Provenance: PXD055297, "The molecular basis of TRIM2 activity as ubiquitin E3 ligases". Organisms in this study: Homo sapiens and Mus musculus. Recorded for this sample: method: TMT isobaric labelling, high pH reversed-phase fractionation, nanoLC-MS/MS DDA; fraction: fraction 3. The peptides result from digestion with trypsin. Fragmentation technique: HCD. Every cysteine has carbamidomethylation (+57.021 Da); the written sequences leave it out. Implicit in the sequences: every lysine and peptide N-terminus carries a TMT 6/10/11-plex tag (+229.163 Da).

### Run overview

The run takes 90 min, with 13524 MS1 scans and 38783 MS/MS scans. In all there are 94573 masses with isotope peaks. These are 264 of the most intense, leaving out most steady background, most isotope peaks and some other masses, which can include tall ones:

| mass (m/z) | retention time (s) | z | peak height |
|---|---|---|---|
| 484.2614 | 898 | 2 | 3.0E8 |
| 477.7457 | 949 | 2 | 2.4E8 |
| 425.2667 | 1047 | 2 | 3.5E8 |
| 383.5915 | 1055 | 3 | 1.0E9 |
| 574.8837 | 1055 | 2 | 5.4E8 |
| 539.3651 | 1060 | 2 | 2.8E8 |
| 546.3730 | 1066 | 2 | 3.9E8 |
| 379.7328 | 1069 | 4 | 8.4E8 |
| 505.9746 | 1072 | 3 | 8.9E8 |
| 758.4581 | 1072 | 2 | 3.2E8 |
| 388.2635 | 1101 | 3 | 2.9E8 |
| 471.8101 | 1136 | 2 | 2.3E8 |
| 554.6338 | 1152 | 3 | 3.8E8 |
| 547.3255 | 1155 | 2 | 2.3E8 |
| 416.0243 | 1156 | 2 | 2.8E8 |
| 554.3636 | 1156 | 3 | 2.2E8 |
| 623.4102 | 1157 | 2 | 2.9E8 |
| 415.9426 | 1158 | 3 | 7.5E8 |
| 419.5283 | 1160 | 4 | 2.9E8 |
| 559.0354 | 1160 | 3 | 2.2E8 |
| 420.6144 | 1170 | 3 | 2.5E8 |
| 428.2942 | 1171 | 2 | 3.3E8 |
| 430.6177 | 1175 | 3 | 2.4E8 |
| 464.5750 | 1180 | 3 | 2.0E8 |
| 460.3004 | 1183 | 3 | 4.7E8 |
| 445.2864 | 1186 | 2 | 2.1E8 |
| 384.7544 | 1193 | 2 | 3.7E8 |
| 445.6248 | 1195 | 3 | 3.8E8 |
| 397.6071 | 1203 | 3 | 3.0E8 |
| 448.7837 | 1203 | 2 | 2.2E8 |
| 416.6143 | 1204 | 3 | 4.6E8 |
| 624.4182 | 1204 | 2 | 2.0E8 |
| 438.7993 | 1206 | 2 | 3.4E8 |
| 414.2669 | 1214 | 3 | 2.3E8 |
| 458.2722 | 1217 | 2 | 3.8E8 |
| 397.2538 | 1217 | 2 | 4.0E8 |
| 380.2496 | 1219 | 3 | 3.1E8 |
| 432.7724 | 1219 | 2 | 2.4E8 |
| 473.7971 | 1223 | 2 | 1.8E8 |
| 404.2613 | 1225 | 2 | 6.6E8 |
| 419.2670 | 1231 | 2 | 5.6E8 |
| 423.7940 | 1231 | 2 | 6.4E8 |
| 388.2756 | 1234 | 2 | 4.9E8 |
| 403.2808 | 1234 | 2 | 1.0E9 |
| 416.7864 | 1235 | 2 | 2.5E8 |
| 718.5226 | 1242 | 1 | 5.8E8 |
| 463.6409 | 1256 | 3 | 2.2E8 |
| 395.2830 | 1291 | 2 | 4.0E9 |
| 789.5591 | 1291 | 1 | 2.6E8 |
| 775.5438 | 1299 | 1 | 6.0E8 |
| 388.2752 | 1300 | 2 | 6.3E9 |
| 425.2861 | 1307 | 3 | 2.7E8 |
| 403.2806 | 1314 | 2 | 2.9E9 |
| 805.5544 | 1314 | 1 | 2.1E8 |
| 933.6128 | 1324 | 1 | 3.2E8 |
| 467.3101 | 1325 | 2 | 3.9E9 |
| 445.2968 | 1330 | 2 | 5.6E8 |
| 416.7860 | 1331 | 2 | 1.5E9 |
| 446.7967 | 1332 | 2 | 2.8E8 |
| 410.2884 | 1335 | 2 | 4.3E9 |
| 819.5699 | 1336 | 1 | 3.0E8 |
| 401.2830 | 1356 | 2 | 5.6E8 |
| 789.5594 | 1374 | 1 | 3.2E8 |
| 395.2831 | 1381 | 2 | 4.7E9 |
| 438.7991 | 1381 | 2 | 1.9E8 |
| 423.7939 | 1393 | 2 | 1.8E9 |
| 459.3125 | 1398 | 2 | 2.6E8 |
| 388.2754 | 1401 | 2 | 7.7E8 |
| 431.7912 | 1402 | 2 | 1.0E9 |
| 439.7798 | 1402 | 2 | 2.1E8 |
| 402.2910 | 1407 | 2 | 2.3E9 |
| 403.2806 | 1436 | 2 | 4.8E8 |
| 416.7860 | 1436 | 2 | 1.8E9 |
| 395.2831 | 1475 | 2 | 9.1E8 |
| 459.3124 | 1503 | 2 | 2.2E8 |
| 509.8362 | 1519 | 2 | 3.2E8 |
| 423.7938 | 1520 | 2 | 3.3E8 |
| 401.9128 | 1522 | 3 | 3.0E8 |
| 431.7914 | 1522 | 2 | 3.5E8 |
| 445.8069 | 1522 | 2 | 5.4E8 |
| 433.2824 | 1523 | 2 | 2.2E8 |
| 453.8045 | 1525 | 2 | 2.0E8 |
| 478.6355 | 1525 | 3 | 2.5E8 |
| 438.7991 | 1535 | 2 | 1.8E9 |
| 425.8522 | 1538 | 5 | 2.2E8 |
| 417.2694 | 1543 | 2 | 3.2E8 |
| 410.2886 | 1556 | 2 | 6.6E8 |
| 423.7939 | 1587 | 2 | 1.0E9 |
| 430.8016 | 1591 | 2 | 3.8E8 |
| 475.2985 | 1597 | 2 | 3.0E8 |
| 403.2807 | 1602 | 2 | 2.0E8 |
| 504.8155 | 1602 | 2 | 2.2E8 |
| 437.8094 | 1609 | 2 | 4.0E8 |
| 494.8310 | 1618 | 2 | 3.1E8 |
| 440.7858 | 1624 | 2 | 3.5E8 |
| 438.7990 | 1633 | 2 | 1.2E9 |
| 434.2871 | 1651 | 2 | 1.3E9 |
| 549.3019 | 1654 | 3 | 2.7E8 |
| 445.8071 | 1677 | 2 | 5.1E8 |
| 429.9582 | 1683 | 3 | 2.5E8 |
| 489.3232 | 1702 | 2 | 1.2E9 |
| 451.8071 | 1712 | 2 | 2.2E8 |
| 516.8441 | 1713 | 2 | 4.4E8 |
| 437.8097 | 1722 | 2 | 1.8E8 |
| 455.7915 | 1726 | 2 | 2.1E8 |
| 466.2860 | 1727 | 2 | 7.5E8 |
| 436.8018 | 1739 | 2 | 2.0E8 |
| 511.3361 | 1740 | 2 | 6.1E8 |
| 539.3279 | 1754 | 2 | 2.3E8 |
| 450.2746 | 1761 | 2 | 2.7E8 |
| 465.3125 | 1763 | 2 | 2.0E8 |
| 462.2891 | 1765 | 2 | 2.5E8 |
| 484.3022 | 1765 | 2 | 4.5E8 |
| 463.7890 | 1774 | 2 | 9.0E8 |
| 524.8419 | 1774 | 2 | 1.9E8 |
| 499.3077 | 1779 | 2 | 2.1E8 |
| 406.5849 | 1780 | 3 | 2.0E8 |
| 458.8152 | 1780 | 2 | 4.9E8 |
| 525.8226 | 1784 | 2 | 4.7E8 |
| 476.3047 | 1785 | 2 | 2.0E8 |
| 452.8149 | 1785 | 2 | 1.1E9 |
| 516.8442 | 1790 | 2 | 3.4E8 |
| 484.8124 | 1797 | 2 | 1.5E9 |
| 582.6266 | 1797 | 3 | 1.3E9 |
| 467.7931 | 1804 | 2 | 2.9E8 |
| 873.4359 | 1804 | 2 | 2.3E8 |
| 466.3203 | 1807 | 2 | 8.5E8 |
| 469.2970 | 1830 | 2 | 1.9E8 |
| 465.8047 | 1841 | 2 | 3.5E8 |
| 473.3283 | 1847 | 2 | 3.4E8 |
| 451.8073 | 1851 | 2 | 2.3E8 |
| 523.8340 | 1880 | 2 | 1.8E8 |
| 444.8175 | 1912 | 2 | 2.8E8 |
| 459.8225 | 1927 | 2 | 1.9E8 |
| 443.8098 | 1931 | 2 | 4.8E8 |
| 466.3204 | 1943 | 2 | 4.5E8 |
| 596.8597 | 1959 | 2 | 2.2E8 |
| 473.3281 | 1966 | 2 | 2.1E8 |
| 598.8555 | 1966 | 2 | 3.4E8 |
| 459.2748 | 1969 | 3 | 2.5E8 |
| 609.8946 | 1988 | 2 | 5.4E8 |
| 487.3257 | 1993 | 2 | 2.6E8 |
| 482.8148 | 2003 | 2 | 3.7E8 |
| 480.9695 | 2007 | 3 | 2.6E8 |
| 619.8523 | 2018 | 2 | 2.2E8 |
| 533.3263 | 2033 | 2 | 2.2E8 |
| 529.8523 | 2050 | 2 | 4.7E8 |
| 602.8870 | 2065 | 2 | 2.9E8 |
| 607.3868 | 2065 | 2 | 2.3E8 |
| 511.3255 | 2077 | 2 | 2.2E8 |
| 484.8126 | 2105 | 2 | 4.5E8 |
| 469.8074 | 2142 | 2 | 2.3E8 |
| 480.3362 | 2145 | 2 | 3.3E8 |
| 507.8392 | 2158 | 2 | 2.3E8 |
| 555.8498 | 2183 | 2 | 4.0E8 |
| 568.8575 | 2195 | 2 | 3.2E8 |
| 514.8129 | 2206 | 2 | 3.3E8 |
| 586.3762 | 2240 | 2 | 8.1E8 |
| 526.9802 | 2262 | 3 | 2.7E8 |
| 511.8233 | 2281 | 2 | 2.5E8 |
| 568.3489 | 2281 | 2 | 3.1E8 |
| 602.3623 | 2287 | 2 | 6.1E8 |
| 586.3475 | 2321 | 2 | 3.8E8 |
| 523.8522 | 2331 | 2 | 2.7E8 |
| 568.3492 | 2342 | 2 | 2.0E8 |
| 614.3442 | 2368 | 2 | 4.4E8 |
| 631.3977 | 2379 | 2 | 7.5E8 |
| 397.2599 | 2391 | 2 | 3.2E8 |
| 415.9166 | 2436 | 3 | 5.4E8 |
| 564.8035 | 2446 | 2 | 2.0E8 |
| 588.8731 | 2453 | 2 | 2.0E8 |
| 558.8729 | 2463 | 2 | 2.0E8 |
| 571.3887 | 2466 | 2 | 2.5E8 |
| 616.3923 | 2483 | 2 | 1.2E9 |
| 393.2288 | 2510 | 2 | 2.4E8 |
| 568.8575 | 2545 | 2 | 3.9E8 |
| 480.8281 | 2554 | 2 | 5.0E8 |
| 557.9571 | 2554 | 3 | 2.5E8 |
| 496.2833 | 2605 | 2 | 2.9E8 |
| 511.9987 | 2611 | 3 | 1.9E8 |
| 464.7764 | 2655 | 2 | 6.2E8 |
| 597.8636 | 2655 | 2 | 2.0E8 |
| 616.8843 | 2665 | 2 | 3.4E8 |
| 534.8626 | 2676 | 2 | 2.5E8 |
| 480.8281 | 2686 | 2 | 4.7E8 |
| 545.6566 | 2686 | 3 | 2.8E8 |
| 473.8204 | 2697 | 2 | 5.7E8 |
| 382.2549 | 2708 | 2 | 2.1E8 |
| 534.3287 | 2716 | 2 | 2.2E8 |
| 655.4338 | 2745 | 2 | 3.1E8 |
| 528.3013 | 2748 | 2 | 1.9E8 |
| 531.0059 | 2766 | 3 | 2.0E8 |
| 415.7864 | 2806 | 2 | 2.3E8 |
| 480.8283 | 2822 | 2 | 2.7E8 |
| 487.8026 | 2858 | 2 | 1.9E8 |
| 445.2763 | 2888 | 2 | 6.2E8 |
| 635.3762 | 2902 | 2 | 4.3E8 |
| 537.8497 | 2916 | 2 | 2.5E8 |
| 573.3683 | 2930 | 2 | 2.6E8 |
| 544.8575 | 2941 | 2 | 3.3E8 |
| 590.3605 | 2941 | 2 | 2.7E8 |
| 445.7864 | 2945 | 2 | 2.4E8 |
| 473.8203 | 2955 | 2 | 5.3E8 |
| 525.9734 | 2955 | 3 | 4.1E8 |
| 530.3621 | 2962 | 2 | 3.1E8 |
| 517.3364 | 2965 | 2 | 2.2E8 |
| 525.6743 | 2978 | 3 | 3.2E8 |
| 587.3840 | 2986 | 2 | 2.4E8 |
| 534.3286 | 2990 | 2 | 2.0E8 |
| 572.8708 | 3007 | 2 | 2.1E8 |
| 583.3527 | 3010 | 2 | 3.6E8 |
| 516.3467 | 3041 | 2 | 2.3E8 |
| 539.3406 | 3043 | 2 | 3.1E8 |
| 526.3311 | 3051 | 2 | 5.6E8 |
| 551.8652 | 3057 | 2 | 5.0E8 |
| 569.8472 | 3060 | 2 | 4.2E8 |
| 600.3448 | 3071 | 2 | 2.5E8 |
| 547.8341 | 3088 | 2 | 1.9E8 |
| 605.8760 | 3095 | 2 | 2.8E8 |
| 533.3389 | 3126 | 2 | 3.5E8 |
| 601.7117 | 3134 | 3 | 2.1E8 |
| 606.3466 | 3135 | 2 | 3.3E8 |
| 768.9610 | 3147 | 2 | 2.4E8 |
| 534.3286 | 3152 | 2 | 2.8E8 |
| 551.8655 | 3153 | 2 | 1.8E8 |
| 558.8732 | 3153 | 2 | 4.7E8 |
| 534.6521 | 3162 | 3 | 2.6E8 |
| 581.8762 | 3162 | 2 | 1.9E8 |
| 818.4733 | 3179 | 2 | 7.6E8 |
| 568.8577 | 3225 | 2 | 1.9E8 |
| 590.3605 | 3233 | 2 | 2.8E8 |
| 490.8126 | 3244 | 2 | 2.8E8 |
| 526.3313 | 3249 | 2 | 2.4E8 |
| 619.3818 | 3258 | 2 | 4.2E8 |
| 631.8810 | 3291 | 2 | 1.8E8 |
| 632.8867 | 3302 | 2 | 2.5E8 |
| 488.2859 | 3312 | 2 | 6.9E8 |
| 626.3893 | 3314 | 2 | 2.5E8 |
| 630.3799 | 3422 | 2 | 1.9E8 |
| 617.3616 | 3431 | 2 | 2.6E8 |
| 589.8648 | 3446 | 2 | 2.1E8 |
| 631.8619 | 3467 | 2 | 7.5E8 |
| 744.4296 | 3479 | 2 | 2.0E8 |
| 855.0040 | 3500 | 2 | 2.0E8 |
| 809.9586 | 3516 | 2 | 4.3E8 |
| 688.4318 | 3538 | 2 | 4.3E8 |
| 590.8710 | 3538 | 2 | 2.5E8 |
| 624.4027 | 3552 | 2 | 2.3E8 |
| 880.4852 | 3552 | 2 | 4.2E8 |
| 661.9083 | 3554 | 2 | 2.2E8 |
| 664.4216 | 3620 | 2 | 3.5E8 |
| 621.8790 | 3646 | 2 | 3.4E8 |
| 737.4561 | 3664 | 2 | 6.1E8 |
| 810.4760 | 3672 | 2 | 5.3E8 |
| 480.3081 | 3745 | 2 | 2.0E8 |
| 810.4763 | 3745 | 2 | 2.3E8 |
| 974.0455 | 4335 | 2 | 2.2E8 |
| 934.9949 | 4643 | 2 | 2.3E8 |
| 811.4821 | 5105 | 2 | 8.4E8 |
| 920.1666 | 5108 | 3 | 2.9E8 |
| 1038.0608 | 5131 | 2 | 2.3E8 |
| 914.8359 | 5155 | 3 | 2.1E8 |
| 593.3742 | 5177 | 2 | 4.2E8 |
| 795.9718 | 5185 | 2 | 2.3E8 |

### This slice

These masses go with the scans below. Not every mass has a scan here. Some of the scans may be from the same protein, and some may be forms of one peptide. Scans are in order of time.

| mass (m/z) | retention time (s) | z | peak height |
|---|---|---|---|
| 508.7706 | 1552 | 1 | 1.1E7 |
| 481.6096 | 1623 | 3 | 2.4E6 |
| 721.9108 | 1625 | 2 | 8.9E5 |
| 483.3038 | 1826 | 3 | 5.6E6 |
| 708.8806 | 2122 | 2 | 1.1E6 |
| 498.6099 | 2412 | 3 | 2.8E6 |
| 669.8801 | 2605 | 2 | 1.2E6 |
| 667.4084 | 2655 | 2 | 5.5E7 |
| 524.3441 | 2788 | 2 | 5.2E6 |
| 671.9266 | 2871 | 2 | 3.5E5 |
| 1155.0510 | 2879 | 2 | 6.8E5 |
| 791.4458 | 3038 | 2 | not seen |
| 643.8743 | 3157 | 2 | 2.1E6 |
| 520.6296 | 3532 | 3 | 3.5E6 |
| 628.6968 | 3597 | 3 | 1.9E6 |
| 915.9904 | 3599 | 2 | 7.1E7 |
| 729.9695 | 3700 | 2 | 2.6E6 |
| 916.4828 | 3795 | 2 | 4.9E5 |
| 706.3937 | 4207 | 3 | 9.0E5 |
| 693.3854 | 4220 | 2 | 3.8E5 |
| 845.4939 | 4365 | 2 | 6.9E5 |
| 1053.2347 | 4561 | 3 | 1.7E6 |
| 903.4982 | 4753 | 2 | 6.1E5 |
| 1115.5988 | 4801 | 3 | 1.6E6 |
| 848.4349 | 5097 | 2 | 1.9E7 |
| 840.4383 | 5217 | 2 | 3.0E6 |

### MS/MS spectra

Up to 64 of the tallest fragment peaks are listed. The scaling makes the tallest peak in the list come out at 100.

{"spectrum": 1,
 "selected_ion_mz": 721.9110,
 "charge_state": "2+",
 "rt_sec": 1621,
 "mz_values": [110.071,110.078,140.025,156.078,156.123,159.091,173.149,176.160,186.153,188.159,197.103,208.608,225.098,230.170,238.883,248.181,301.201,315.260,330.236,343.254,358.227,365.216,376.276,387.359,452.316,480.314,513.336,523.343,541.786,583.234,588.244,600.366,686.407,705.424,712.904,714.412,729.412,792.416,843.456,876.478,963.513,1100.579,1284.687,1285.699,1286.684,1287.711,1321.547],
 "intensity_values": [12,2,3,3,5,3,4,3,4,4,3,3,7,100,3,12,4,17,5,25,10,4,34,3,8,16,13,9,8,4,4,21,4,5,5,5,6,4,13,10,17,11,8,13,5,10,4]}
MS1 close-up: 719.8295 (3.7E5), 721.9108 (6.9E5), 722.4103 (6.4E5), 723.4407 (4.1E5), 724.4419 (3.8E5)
Top candidate: LHSFESHK
Confidence: 99%
Protein: Histone-binding protein RBBP4 (Rbbp4, Q60972)
Interpreted peaks: whole tag at 230.17, y1 at 376.28, b1 at 343.25, y3 at 600.37, a1 at 315.26, y6 at 963.51, b2 at 480.31, y2 at 513.34, b5 at 843.46, immonium H at 110.07, y7 at 1100.58, y5 at 876.48, a2 at 452.32, y7-H2O^2 at 541.79, int. HS at 225.10, y4 at 729.41, p-H2O^2 at 712.90, b4 at 714.41, int. HS-CO at 197.10

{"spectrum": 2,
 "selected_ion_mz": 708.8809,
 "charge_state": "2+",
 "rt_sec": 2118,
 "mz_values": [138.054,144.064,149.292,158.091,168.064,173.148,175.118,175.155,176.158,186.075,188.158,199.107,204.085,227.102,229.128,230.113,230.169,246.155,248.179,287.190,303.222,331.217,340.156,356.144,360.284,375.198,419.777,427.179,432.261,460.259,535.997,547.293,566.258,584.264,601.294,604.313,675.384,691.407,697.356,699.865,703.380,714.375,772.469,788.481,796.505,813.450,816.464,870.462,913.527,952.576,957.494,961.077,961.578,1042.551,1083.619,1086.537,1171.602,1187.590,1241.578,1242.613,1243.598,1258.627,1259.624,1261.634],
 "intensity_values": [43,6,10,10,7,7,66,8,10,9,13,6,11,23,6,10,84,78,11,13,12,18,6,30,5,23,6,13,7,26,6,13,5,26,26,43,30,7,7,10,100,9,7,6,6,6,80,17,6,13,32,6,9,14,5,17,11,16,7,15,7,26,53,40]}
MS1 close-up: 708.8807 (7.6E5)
Top candidate: TESGVLPEEAR
Confidence: 99%
Protein: ATP-dependent RNA helicase DDX24 (Ddx24, Q9ESV0)
Interpreted peaks: b5 at 703.38, whole tag at 230.17, b6 at 816.46, y2 at 246.16, y1 at 175.12, b4 at 604.31, y9 at 957.49, a5 at 675.38, int. PEE at 356.14, y5-NH3 at 584.26, y5 at 601.29, b2 at 460.26, y3 at 375.20, int. PE at 227.10, b1 at 331.22, y8 at 870.46, y10 at 1086.54, b8 at 1042.55, b3 at 547.29, int. PEEA at 427.18, a1 at 303.22, b9 at 1171.60, y1-NH3 at 158.09, p-H2O^2 at 699.87, y6 at 714.38, a2 at 432.26, y6-NH3 at 697.36, int. PE-CO at 199.11, y7 at 813.45, y2-NH3 at 229.13, b7 at 913.53

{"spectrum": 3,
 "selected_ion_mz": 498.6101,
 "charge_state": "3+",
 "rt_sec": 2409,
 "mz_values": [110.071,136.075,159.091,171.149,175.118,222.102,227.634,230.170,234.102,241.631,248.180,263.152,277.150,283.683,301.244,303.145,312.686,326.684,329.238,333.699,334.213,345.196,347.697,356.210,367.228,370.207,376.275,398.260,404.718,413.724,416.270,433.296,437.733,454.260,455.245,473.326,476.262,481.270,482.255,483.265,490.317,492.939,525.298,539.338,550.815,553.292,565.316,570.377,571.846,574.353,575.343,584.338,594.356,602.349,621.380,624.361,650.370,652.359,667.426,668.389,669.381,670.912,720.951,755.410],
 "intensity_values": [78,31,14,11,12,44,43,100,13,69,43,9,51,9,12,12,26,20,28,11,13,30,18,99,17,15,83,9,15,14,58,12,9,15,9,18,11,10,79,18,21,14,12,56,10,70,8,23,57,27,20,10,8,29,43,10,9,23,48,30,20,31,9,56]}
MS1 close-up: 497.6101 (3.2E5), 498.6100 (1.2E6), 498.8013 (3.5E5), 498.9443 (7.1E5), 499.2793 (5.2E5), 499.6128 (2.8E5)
Top candidate: VSWHSEYK
Confidence: 99%
Protein: RNA-binding motif protein, X-linked 2 (Rbmx2, Q8R0F5)
Interpreted peaks: whole tag at 230.17, y1 at 376.28, immonium H at 110.07, b2 at 416.27, y4 at 755.41, y2 at 539.34, immonium Y at 136.08, b3 at 602.35, b1 at 329.24, a3 at 574.35, b5-H2O^2 at 404.72, b4^2 at 370.21, p-NH3^3 at 492.94, b5^2 at 413.72, immonium W at 159.09, a1 at 301.24, b3-H2O at 584.34, y3-H2O at 650.37, b2-H2O at 398.26, y5-H2O^2 at 437.73

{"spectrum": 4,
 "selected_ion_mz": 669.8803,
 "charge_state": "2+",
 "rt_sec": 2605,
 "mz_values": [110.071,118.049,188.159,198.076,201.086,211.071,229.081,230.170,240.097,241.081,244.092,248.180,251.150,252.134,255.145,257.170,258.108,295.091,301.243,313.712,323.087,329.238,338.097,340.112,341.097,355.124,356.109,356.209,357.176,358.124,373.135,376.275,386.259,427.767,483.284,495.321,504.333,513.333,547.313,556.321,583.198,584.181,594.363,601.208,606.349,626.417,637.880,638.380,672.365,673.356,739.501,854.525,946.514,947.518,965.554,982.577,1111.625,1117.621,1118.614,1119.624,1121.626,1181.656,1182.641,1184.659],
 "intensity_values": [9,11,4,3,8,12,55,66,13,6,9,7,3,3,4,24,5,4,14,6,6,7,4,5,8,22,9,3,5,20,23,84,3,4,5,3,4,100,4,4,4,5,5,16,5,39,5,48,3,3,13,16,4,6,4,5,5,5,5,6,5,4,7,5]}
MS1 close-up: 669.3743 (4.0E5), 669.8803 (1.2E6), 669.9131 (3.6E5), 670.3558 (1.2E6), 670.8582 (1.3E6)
Top candidate: VMM[Oxidation]EVQK
Confidence: 55%
Competing matches: VM[Oxidation]MEVQK, 35%
Too few site-determining ions to place the modification firmly.
Protein: Mediator of RNA polymerase II transcription subunit 7 (Med7, Q9CZB6)
Interpreted peaks, assuming the first: y1 at 376.28, whole tag at 230.17, a1 at 301.24, b1 at 329.24, p-CH4SO^2 at 637.88, y2 at 504.33

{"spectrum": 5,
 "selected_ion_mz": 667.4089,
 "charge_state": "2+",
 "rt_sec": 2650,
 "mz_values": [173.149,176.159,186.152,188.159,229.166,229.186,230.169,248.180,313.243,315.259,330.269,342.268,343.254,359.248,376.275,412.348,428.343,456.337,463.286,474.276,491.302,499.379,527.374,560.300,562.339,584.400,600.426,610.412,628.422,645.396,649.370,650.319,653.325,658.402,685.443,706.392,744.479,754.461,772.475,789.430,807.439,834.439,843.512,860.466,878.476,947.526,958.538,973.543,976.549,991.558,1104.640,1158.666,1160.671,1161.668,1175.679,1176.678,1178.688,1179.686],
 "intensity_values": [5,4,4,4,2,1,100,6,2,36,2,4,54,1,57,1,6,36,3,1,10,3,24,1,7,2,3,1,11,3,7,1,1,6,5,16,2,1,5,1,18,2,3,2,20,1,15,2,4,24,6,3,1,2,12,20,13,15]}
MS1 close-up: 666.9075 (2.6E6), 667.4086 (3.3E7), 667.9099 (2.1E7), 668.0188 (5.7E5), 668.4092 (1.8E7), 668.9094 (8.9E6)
Top candidate: ILATGSADK
Confidence: 99%
Protein: Histone-binding protein RBBP4 (Rbbp4, Q60972) (or a close relative)
Interpreted peaks: whole tag at 230.17, y1 at 376.28, b1 at 343.25, a1 at 315.26, b2 at 456.34, y8 at 991.56, b3 at 527.37, y7 at 878.48, y6 at 807.44, y5 at 706.39, b8 at 958.54, b4 at 628.42, y2 at 491.30, y3 at 562.34, y4 at 649.37, p-H2O^2 at 658.40, a2 at 428.34, b6 at 772.48, b5 at 685.44, a3 at 499.38, b7 at 843.51, a4 at 600.43, a6 at 744.48, y8-H2O at 973.54, y7-H2O at 860.47, y6-H2O at 789.43, b4-H2O at 610.41, y2-NH3 at 474.28, y1-NH3 at 359.25, b6-H2O at 754.46

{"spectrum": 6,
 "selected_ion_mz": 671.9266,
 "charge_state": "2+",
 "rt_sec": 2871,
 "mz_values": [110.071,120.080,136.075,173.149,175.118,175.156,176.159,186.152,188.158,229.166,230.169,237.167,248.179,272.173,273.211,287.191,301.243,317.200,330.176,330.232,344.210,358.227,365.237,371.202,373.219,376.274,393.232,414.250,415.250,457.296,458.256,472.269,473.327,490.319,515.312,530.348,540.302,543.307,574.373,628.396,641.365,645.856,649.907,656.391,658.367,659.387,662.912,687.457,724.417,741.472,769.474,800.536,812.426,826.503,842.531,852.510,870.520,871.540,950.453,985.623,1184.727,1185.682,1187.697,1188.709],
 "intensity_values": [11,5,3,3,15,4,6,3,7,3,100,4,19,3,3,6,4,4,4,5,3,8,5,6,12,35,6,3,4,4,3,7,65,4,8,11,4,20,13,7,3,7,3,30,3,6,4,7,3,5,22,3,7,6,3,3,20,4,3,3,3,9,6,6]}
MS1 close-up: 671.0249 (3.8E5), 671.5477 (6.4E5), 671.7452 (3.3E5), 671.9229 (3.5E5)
Top candidate: GAGGALLTPK
Confidence: 99%
Protein: Zinc finger protein 687 (Znf687, Q9D2D7)
Interpreted peaks: whole tag at 230.17, y2 at 473.33, y1 at 376.27, b6 at 656.39, b7 at 769.47, b5 at 543.31, b8 at 870.52, y3 at 574.37, b2 at 358.23, a5 at 515.31, y4 at 687.46, a6 at 628.40, b4 at 472.27, b1 at 287.19, a2 at 330.23, b3 at 415.25, p-H2O^2 at 662.91, a8 at 842.53, y8 at 985.62, b8-H2O at 852.51, y5 at 800.54

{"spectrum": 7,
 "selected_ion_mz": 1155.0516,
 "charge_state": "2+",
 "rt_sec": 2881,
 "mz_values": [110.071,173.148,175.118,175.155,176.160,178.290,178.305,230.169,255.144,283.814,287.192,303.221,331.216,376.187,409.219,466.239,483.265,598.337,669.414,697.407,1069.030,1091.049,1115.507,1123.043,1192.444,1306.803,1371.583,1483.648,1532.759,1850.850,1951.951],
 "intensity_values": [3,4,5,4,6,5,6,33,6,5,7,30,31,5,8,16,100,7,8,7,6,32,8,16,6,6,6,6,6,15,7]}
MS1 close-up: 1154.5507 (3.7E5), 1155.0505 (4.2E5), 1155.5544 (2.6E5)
Top candidate: none found

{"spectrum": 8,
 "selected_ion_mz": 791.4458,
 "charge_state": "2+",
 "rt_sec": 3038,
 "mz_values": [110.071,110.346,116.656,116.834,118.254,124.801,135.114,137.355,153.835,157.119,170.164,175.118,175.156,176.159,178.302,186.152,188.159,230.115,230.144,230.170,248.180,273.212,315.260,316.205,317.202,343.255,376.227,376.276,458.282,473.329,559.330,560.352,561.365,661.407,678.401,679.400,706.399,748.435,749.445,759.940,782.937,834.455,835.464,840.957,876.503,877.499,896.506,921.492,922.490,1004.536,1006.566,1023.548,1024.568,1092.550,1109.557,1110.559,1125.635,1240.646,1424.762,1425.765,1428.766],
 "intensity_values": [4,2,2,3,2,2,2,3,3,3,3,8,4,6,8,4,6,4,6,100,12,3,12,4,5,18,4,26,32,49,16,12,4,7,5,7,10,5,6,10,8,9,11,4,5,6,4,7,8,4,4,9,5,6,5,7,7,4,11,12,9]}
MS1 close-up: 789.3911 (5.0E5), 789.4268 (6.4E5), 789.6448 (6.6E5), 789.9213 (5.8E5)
Top candidate: LDTFQSTSPK
Confidence: 99%
Protein: ATP-dependent RNA helicase DDX24 (Ddx24, Q9ESV0)
Interpreted peaks: whole tag at 230.17, y2 at 473.33, b2 at 458.28, y1 at 376.28, b1 at 343.26, b3 at 559.33, y3 at 560.35, a1 at 315.26, b4 at 706.40, b5 at 834.46, p-NH3^2 at 782.94, y4 at 661.41, b6 at 921.49, b8-NH3 at 1092.55, y5 at 748.44, a4 at 678.40, b8 at 1109.56, y6 at 876.50, b7-H2O at 1004.54

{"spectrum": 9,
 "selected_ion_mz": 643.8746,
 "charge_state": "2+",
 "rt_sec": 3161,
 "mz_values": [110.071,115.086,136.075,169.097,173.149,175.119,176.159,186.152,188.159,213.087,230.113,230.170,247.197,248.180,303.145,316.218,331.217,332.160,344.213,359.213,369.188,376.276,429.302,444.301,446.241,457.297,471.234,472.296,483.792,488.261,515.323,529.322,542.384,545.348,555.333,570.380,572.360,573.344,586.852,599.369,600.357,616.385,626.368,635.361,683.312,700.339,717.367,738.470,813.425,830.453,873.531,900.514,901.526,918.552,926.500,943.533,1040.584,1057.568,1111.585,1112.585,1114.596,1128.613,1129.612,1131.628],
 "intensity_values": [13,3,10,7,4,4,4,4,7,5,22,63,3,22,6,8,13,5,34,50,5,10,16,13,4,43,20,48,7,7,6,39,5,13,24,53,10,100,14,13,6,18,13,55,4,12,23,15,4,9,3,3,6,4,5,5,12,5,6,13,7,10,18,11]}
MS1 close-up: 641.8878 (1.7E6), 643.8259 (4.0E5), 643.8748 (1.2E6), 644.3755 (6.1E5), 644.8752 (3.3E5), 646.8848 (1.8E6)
Top candidate: NLLPAYRPN
Confidence: 99%
Protein: Zinc finger protein 687 (Znf687, Q9D2D7)
Interpreted peaks: whole tag at 230.17, p-NH3^2 at 635.36, b3 at 570.38, b2 at 457.30, b7^2 at 529.32, b1 at 344.21, y6 at 717.37, y2 at 230.11, a2 at 429.30, b5 at 738.47, y6-NH3 at 700.34, immonium Y at 136.08, y7 at 830.45, a1 at 316.22, int. PAYR at 488.26, b6 at 901.53, a3 at 542.38, y8 at 943.53, y2-NH3 at 213.09, y3-NH3 at 369.19, int. PAY at 332.16, y8-NH3 at 926.50, y7-NH3 at 813.43

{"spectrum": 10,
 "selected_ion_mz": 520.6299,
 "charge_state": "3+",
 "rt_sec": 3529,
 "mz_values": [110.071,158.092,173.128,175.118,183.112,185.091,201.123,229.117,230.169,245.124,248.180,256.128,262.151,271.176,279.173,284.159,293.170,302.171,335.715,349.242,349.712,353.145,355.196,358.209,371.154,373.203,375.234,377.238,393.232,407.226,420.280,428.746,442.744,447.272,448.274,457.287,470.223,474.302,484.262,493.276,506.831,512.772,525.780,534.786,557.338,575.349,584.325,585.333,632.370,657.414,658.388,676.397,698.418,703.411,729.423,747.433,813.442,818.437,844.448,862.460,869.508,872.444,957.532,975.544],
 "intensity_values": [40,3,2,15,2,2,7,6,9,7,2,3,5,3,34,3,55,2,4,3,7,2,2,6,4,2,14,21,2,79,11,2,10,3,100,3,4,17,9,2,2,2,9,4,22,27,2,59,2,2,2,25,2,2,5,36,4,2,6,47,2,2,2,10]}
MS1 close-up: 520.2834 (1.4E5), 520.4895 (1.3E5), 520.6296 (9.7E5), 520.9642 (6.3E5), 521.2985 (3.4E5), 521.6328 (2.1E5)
Top candidate: FAHLDATTVLSR
Confidence: 99%
Protein: ATP synthase F(1) complex catalytic subunit beta, mitochondrial (Atp5f1b, P56480)
Interpreted peaks: b2 at 448.27, b5^2 at 407.23, b3 at 585.33, b3^2 at 293.17, y8 at 862.46, immonium H at 110.07, y7 at 747.43, y5-H2O^2 at 279.17, y5 at 575.35, y6 at 676.40, a3 at 557.34, b1 at 377.24, y4 at 474.30, y1 at 175.12, y3 at 375.23, a2 at 420.28, b6^2 at 442.74, y9 at 975.54, b7-H2O^2 at 484.26, whole tag at 230.17, b4^2 at 349.71, y2-NH3 at 245.12, int. TV at 201.12, int. LD at 229.12, y3-NH3 at 358.21, y8-H2O at 844.45, y2 at 262.15, y7-H2O at 729.42, b5 at 813.44, b8-H2O^2 at 534.79, a1 at 349.24, y1-NH3 at 158.09, int. TTV-H2O at 284.16, int. TV-CO at 173.13, b9-H2O^2 at 584.33, y6-H2O at 658.39, b4 at 698.42, int. TTV at 302.17, int. TV-H2O at 183.11, y9-H2O at 957.53

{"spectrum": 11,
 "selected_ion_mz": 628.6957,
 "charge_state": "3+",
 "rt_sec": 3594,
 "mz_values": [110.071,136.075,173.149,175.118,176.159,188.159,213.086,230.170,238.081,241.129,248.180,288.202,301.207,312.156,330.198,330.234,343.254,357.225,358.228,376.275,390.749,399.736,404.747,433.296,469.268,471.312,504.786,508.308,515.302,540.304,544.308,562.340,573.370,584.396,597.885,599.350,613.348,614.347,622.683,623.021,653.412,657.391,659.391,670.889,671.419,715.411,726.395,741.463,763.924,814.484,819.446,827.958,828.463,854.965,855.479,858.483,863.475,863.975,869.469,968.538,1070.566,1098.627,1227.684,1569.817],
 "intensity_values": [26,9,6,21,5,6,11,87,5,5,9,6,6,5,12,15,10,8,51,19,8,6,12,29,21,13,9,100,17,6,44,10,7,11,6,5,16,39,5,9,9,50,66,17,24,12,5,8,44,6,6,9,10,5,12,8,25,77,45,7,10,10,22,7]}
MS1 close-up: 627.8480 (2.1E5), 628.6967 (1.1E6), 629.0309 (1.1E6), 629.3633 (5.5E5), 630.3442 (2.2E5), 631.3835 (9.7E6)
Top candidate: QWLPDVTRPEGK
Confidence: 99%
Protein: Histone-binding protein RBBP4 (Rbbp4, Q60972)
Interpreted peaks: y7^2 at 508.31, whole tag at 230.17, y4 at 659.39, b1 at 358.23, b3 at 657.39, b5 at 869.47, b2 at 544.31, y11^2 at 763.92, y9^2 at 614.35, y2 at 433.30, y9 at 1227.68, y1 at 376.28, y10^2 at 670.89, b8^2 at 613.35, a1 at 330.23, y4^2 at 330.20, int. PD at 213.09, y3 at 562.34, p-NH3^3 at 623.02, int. VTR at 357.23, b6 at 968.54, y5-NH3^2 at 399.74, b10^2 at 726.40, int. PDV at 312.16

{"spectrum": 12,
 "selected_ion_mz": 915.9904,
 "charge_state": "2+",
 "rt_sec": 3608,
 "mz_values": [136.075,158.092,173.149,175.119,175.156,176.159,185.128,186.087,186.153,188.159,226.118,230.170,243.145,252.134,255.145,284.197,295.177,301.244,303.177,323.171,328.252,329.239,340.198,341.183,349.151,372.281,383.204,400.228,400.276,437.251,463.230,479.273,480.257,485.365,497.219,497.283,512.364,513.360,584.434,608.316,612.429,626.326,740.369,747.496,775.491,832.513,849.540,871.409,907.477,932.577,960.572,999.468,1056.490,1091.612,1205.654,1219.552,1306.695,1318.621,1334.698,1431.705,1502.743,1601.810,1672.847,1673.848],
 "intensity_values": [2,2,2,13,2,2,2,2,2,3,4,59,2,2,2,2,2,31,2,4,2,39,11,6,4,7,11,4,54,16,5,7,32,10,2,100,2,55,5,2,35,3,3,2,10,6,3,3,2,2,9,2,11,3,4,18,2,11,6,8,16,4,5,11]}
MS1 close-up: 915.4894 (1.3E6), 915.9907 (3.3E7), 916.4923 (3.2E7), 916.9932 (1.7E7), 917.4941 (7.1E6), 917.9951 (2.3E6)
Top candidate: VALVYGQMNEPPGAR
Confidence: 99%
Protein: ATP synthase F(1) complex catalytic subunit beta, mitochondrial (Atp5f1b, P56480)
Interpreted peaks: y5 at 497.28, whole tag at 230.17, b3 at 513.36, b2 at 400.28, b1 at 329.24, b4 at 612.43, y5-NH3 at 480.26, a1 at 301.24, y11 at 1219.55, y14 at 1502.74, y1 at 175.12, y12 at 1318.62, y10 at 1056.49, y4-NH3 at 383.20, b5 at 775.49, a3 at 485.37, b7 at 960.57, y13 at 1431.71, a2 at 372.28, b10 at 1334.70, b6 at 832.51, a4 at 584.43, int. PPGA at 323.17, b9 at 1205.65, int. YGQ at 349.15, y4 at 400.23, int. PGA at 226.12, b8 at 1091.61, y8 at 871.41, y6 at 626.33, y7 at 740.37, int. PPG at 252.13, a7 at 932.58, y1-NH3 at 158.09, immonium Y at 136.08, y9 at 999.47, a5 at 747.50, y3 at 303.18, a10 at 1306.70, int. ALV at 284.20, int. GQ at 186.09, p-NH3^2 at 907.48, y6-H2O at 608.32, int. AL at 185.13

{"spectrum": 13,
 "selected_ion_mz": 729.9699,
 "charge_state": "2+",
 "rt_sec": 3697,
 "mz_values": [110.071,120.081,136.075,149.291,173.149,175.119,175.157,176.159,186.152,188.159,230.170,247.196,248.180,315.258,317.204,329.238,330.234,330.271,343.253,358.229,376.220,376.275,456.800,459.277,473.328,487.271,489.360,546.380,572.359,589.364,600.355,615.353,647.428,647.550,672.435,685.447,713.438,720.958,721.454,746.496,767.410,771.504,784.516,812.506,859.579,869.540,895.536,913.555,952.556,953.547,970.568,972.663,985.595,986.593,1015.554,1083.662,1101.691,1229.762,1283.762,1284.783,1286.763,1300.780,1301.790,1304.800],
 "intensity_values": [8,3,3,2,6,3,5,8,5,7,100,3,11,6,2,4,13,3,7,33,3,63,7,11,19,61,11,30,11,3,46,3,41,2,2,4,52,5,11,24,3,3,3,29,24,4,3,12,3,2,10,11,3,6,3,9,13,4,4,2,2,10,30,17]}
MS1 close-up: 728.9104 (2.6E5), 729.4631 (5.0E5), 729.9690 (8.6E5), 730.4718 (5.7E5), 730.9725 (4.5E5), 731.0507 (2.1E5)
Top candidate: QEILVTGIK
Confidence: 99%
Protein: ATP synthase F(1) complex catalytic subunit beta, mitochondrial (Atp5f1b, P56480)
Interpreted peaks: whole tag at 230.17, y1 at 376.28, b2 at 487.27, b4 at 713.44, b3 at 600.36, y4 at 647.43, b1 at 358.23, y3 at 546.38, b5 at 812.51, y6 at 859.58, y5 at 746.50, a1 at 330.23, b6 at 913.56, a3 at 572.36, a2 at 459.28, p-NH3^2 at 721.45, y7 at 972.66, y2 at 489.36, b7 at 970.57, b8 at 1083.66, p-H2O^2 at 720.96, a4 at 685.45, b7-H2O at 952.56, a5 at 784.52, b6-H2O at 895.54, b7-NH3 at 953.55

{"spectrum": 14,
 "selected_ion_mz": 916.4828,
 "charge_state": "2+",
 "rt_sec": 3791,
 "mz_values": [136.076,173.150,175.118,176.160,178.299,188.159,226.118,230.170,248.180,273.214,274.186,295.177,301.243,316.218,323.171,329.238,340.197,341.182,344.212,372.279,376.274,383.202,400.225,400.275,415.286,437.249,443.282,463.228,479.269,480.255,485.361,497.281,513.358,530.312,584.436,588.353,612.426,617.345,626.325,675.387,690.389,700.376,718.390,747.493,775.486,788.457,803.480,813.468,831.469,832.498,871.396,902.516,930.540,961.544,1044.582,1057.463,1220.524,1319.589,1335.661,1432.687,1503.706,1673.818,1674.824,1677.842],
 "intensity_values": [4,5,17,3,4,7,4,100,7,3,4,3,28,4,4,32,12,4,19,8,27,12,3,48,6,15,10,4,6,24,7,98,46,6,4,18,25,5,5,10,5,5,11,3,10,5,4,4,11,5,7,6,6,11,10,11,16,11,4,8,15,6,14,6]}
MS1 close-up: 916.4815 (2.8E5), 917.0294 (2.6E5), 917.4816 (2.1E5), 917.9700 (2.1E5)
Against scan 12, the neutral mass is about 0.98 Da heavier. Shared peaks include scan 12's b4, b5, b6, y1, y4, y5, y6 and y8. Shifted by that mass: that scan's b7 to 961.54, b10 to 1335.66, y10 to 1057.46, y11 to 1220.52, y12 to 1319.59.
Top candidate: VALVYGQ[Deamidated]MNEPPGAR
Confidence: 98%
Protein: ATP synthase F(1) complex catalytic subunit beta, mitochondrial (Atp5f1b, P56480)
Interpreted peaks: whole tag at 230.17, y5 at 497.28, b2 at 400.28, b3 at 513.36, b1 at 329.24, a1 at 301.24, b4 at 612.43, y5-NH3 at 480.26, y1 at 175.12, y11 at 1220.52, y14 at 1503.71, y4-NH3 at 383.20, y10 at 1057.46, b7 at 961.54, y12 at 1319.59, b5 at 775.49, y13 at 1432.69, a2 at 372.28, a3 at 485.36, y8 at 871.40, y6 at 626.33, b6 at 832.50, int. PGA at 226.12, immonium Y at 136.08, int. PPGA at 323.17, b10 at 1335.66, a5 at 747.49, y4 at 400.23

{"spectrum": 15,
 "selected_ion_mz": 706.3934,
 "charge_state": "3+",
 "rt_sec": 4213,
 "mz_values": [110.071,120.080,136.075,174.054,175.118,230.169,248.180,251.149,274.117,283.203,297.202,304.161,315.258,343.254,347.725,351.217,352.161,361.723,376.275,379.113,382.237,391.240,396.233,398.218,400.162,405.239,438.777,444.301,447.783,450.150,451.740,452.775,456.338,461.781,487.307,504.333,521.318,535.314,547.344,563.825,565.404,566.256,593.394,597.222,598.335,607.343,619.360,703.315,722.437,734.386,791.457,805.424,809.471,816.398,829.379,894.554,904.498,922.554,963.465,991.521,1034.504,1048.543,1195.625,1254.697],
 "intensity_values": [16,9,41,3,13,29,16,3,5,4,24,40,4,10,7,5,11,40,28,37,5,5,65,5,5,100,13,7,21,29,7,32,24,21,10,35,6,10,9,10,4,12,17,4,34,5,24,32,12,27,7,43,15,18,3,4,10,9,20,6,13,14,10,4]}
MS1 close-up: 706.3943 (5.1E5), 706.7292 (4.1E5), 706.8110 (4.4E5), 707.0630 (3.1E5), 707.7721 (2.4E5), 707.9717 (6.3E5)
Top candidate: LLHESLFGSVADDQK
Confidence: 99%
Protein: Histone-binding protein RBBP4 (Rbbp4, Q60972) (or a close relative)
Interpreted peaks: b5^2 at 405.24, b5-H2O^2 at 396.23, y5 at 805.42, b4^2 at 361.72, y2 at 504.33, b9-H2O^2 at 598.34, b6-H2O^2 at 452.78, whole tag at 230.17, y1 at 376.28, y4 at 734.39, b3^2 at 297.20, b2 at 456.34, y3 at 619.36, b6^2 at 461.78, b3 at 593.39, immonium H at 110.07, b5 at 809.47, y8 at 1048.54, b4 at 722.44, b1 at 343.25, y2-NH3 at 487.31, y6 at 904.50, b7^2 at 535.31, b8^2 at 563.83, immonium F at 120.08, b6 at 922.55, b5-H2O at 791.46, y7 at 991.52, b9^2 at 607.34, a6 at 894.55, a3 at 565.40, a1 at 315.26, int. LH at 251.15

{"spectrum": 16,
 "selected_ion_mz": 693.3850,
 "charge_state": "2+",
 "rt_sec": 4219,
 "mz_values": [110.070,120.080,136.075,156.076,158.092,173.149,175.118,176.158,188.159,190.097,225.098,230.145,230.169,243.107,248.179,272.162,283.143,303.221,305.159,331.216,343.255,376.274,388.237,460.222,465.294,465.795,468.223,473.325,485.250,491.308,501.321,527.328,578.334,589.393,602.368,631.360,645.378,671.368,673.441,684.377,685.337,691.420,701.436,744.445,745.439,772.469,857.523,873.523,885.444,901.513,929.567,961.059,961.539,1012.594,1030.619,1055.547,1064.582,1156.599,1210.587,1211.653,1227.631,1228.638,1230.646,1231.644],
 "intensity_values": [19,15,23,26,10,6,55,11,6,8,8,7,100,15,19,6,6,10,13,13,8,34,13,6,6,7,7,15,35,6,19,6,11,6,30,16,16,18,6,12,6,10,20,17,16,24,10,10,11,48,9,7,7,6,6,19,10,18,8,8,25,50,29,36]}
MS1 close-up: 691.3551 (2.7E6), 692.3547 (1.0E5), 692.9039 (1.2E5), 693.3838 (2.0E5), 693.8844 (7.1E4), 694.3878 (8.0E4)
Top candidate: TGLTVAEYFR
Confidence: 99%
Protein: ATP synthase F(1) complex catalytic subunit beta, mitochondrial (Atp5f1b, P56480)
Interpreted peaks: whole tag at 230.17, y1 at 175.12, b7 at 901.51, y3 at 485.25, b4 at 602.37, b6 at 772.47, immonium Y at 136.08, b5 at 701.44, b3 at 501.32, y9 at 1055.55, immonium F at 120.08, a3 at 473.33, y2-NH3 at 305.16, b2 at 388.24, b1 at 331.22, p-H2O^2 at 684.38, y7 at 885.44, a7 at 873.52, a1 at 303.22, b8 at 1064.58, y1-NH3 at 158.09, b9 at 1211.65, y3-NH3 at 468.22, y5 at 685.34, a5 at 673.44, int. GLT at 272.16

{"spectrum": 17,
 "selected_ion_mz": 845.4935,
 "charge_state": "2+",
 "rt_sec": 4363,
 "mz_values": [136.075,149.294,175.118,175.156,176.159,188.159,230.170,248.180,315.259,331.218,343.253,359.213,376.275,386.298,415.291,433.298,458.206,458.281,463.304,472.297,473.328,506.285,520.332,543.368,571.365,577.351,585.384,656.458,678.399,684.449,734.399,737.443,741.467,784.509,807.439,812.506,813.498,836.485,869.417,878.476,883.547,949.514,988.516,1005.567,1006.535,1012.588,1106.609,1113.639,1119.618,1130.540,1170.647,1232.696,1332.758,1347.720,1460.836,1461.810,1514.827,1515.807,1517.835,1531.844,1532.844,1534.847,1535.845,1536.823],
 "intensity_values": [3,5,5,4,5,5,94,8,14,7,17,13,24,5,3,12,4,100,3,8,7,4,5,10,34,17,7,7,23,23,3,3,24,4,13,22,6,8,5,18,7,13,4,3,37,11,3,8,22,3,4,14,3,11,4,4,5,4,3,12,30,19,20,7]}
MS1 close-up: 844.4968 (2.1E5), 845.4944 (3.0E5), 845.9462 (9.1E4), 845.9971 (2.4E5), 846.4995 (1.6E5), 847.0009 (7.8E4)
Top candidate: LDILGAAETGSGK
Confidence: 99%
Protein: ATP-dependent RNA helicase DDX24 (Ddx24, Q9ESV0)
Interpreted peaks: b2 at 458.28, whole tag at 230.17, y9 at 1006.54, b3 at 571.37, b5 at 741.47, y1 at 376.28, y5 at 678.40, b4 at 684.45, b6 at 812.51, y10 at 1119.62, y7 at 878.48, b1 at 343.25, y4 at 577.35, y11 at 1232.70, a1 at 315.26, y6 at 807.44, y8 at 949.51, y2 at 433.30, y12 at 1347.72, b8 at 1012.59, a3 at 543.37, b9 at 1113.64, p-H2O^2 at 836.49, b7 at 883.55, a4 at 656.46, y3 at 520.33, b10 at 1170.65, a6 at 784.51, y9-H2O at 988.52

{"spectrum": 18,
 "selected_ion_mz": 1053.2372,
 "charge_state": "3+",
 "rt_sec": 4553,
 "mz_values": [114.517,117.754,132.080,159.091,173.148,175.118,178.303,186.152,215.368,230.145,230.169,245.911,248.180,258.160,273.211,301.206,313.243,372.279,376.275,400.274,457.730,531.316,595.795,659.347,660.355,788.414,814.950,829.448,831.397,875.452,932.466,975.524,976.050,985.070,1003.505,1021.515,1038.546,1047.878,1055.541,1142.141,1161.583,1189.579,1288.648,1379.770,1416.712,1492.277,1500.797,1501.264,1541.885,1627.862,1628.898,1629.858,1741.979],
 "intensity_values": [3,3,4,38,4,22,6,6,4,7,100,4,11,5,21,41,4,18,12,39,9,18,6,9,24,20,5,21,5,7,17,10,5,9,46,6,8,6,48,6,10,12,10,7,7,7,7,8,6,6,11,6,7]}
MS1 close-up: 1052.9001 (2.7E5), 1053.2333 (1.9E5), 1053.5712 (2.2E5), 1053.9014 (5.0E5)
Top candidate: no reliable match
Several fragments fit a peptide of similar m/z: AVMEQSGAWVQLSQKPEGINLQER/3 at m/z 1052.90, with y1 at 175.12, b2 at 400.27, b3 at 531.32, y5 at 659.35, b4 at 660.36, b5 at 788.41, y7 at 829.45, b6 at 875.45, b7 at 932.47, b8 at 1003.51, b9 at 1189.58, b10 at 1288.65, b11 at 1416.71

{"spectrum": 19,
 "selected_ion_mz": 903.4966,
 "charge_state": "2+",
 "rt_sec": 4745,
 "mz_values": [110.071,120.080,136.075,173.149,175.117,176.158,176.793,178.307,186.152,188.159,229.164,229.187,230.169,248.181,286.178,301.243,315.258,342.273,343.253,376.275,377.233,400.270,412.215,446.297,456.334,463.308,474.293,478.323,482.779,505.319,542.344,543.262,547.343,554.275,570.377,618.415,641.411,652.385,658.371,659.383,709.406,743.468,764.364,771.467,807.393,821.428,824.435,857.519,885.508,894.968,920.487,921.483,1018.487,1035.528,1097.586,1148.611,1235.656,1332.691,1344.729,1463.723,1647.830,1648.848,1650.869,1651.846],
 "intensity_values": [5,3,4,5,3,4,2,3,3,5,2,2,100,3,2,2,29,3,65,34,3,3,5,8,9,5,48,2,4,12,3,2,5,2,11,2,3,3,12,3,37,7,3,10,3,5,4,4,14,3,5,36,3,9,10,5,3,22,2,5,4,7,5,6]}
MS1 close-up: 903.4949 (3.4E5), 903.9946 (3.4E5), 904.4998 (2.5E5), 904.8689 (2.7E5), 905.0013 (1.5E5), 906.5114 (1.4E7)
Top candidate: IMPSLNPDGFEK
Confidence: 99%
Protein: Carboxypeptidase E (Cpe, Q00493)
Interpreted peaks: whole tag at 230.17, b1 at 343.25, b2 at 474.29, y4 at 709.41, y6 at 921.48, y1 at 376.28, a1 at 315.26, y10 at 1332.69, b6 at 885.51, y2 at 505.32, b4 at 658.37, b8 at 1097.59, b5 at 771.47, y7 at 1035.53, a2 at 446.30, a5 at 743.47, int. PSLN at 412.22, y11 at 1463.72, y8 at 1148.61, y5 at 824.44, immonium F at 120.08, y5-NH3 at 807.39, y7-NH3 at 1018.49, p-NH3^2 at 894.97, y3 at 652.39, y9 at 1235.66

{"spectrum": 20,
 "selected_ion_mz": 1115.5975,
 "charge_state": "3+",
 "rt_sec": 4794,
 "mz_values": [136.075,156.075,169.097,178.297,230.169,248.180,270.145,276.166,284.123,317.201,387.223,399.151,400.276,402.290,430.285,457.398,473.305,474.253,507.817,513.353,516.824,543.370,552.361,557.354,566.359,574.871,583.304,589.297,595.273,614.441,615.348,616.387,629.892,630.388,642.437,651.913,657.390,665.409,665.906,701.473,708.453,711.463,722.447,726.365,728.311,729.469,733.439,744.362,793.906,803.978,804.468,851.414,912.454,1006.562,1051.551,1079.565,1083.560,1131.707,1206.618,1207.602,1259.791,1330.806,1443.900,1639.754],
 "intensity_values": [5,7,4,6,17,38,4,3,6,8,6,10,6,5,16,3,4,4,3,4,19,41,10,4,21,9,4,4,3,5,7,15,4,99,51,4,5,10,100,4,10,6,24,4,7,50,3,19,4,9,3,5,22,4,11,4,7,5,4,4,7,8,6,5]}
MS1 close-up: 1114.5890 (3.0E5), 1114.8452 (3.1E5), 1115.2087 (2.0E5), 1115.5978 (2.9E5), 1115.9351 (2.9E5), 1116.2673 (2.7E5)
Top candidate: KGSITSVQAIYVPADDLTDPAPATTFAH
Confidence: 90%
Protein: ATP synthase F(1) complex catalytic subunit beta, mitochondrial (Atp5f1b, P56480)
Interpreted peaks: b9^2 at 665.91, b8^2 at 630.39, b10^2 at 722.45, y9 at 912.45, b7^2 at 566.36, b6^2 at 516.82, y7 at 744.36, whole tag at 230.17, int. PADD at 399.15, b11^2 at 803.98, b9 at 1330.81, y1 at 156.08, int. PAD at 284.12, b10 at 1443.90, b9-NH3^2 at 657.39, y16 at 1639.75, b7 at 1131.71, immonium Y at 136.08, b5^2 at 473.31, b7-H2O^2 at 557.35, int. PATTFA at 589.30, int. PA at 169.10, int. PAT at 270.15, b6-H2O^2 at 507.82

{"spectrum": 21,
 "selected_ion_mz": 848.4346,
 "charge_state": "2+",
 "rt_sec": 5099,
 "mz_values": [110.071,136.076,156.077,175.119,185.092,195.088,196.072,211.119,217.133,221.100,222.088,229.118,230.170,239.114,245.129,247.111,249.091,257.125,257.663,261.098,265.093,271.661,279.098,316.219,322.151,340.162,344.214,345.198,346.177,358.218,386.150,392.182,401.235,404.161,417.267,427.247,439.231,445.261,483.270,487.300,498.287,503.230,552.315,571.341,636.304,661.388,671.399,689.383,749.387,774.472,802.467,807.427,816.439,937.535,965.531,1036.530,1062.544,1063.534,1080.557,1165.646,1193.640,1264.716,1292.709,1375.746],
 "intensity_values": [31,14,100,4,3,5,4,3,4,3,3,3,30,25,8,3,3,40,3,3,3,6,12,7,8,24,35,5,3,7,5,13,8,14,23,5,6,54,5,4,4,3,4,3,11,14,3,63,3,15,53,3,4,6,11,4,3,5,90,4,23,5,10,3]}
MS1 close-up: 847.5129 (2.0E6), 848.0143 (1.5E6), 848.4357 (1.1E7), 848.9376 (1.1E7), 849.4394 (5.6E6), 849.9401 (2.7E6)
Top candidate: NTPFLYDLVM[Oxidation]TH
Confidence: 99%
Protein: Histone-binding protein RBBP4 (Rbbp4, Q60972) (or a close relative)
Interpreted peaks: y1 at 156.08, b7 at 1080.56, b4 at 689.38, b2 at 445.26, b5 at 802.47, y2 at 257.13, b1 at 344.21, immonium H at 110.07, whole tag at 230.17, y2-H2O at 239.11, y3-CH4SO at 340.16, a2 at 417.27, b8 at 1193.64, a5 at 774.47, immonium Y at 136.08, y3 at 404.16, a4 at 661.39, int. LYD at 392.18, int. YD at 279.10, b6 at 965.53, int. PFLYD at 636.30, b9 at 1292.71, int. PF at 245.13, a1 at 316.22, y4-CH4SO at 439.23, a6 at 937.54, b7-NH3 at 1063.53, y3-H2O at 386.15, a9 at 1264.72, b2-H2O at 427.25, a8 at 1165.65, y5-CH4SO at 552.32, int. PF-CO at 217.13, p-CH4SO^2 at 816.44, y4 at 503.23, b10-CH4SO at 1375.75, b7-H2O at 1062.54, int. TPF at 346.18, int. DL at 229.12, int. M[Oxidation]T at 249.09, int. VM[Oxidation] at 247.11, int. PFLYDL at 749.39

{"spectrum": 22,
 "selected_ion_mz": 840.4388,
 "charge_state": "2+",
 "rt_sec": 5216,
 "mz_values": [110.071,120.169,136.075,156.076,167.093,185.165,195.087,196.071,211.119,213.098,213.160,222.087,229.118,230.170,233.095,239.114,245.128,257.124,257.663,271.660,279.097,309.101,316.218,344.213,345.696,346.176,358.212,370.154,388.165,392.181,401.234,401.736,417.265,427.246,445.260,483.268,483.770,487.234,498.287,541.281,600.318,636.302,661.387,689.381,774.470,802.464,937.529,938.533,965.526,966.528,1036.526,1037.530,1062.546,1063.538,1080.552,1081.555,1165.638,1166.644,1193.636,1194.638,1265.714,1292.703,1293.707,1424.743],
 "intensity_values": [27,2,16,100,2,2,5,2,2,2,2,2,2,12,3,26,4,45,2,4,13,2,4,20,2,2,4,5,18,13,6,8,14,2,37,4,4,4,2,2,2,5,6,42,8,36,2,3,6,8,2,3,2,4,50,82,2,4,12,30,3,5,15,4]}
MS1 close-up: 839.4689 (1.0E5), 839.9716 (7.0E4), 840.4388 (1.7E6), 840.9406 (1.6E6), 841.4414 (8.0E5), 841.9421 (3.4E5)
Compared with scan 21, the neutral mass is about 15.99 Da lighter. Recurring here: that scan's b4, b5, b6, b7, b8, b9, y1 and y2. Shifted by that mass: that scan's y3 to 388.17, y4 to 487.23.
Top candidate: NTPFLYDLVMTH
Confidence: 99%
Protein: Histone-binding protein RBBP4 (Rbbp4, Q60972) (or a close relative)
Interpreted peaks: y1 at 156.08, b7 at 1080.55, y2 at 257.12, b4 at 689.38, b2 at 445.26, b5 at 802.46, immonium H at 110.07, y2-H2O at 239.11, b1 at 344.21, y3 at 388.17, immonium Y at 136.08, a2 at 417.27, int. YD at 279.10, int. LYD at 392.18, b8 at 1193.64, whole tag at 230.17, a5 at 774.47, a4 at 661.39, b6 at 965.53, y3-H2O at 370.15, int. PFLYD at 636.30, b9 at 1292.70, a1 at 316.22, y4 at 487.23, int. PF at 245.13, b7-NH3 at 1063.54, int. PFL at 358.21, int. MT at 233.10, b2-H2O at 427.25, y5 at 600.32, a6 at 937.53, int. DL at 229.12, int. LV at 213.16, int. TPF at 346.18, int. LV-CO at 185.17, a8 at 1165.64, b7-H2O at 1062.55

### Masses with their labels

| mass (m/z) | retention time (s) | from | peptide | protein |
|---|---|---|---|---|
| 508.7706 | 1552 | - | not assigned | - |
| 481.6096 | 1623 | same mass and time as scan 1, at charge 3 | LHSFESHK | Rbbp4 |
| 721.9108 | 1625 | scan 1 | LHSFESHK | Rbbp4 |
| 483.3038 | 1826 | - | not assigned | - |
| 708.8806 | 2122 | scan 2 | TESGVLPEEAR | Ddx24 |
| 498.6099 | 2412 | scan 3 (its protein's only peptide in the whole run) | VSWHSEYK | Rbmx2 (rests on one peptide) |
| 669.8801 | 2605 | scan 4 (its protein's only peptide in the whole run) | VMM[Oxidation]EVQK (site uncertain) | Med7 (rests on one peptide) |
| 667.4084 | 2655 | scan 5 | ILATGSADK | Rbbp4 (or a close relative) |
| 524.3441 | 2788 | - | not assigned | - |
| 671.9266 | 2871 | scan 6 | GAGGALLTPK | Znf687 |
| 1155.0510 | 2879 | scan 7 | not assigned | - |
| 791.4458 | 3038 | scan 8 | LDTFQSTSPK | Ddx24 |
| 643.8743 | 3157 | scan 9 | NLLPAYRPN | Znf687 |
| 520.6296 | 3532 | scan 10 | FAHLDATTVLSR | Atp5f1b |
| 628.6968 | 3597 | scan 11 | QWLPDVTRPEGK | Rbbp4 |
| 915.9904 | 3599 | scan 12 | VALVYGQMNEPPGAR | Atp5f1b |
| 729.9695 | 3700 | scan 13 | QEILVTGIK | Atp5f1b |
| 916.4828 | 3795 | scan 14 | VALVYGQ[Deamidated]MNEPPGAR | Atp5f1b |
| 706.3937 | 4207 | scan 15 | LLHESLFGSVADDQK | Rbbp4 (or a close relative) |
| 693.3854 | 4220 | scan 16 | TGLTVAEYFR | Atp5f1b |
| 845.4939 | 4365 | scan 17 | LDILGAAETGSGK | Ddx24 |
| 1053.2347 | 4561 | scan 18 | not assigned | - |
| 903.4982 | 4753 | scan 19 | IMPSLNPDGFEK | Cpe |
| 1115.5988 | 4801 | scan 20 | KGSITSVQAIYVPADDLTDPAPATTFAH | Atp5f1b |
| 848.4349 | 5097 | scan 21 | NTPFLYDLVM[Oxidation]TH | Rbbp4 (or a close relative) |
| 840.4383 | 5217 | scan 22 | NTPFLYDLVMTH | Rbbp4 (or a close relative) |

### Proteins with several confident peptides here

- Scans 1, 5, 11, 15, 21 and 22: 5 peptides of Histone-binding protein RBBP4 (Rbbp4, Q60972). These scans cover residues 27-38, 48-59, 237-251, 288-296 and 310-317 of its 425 residues. 3 of the peptides could also come from a close relative.
- Scans 2, 8 and 17: 3 peptides of ATP-dependent RNA helicase DDX24 (Ddx24, Q9ESV0). These scans cover residues 163-172, 232-244 and 294-304 of its 857 residues.
- Scans 6 and 9: 2 peptides of Zinc finger protein 687 (Znf687, Q9D2D7). These scans cover residues 509-517 and 894-903 of its 1237 residues.
- Scans 10, 12, 13, 14, 16 and 20: 5 peptides of ATP synthase F(1) complex catalytic subunit beta, mitochondrial (Atp5f1b, P56480). These scans cover residues 180-188, 265-279, 285-294 and 351-387 of its 529 residues.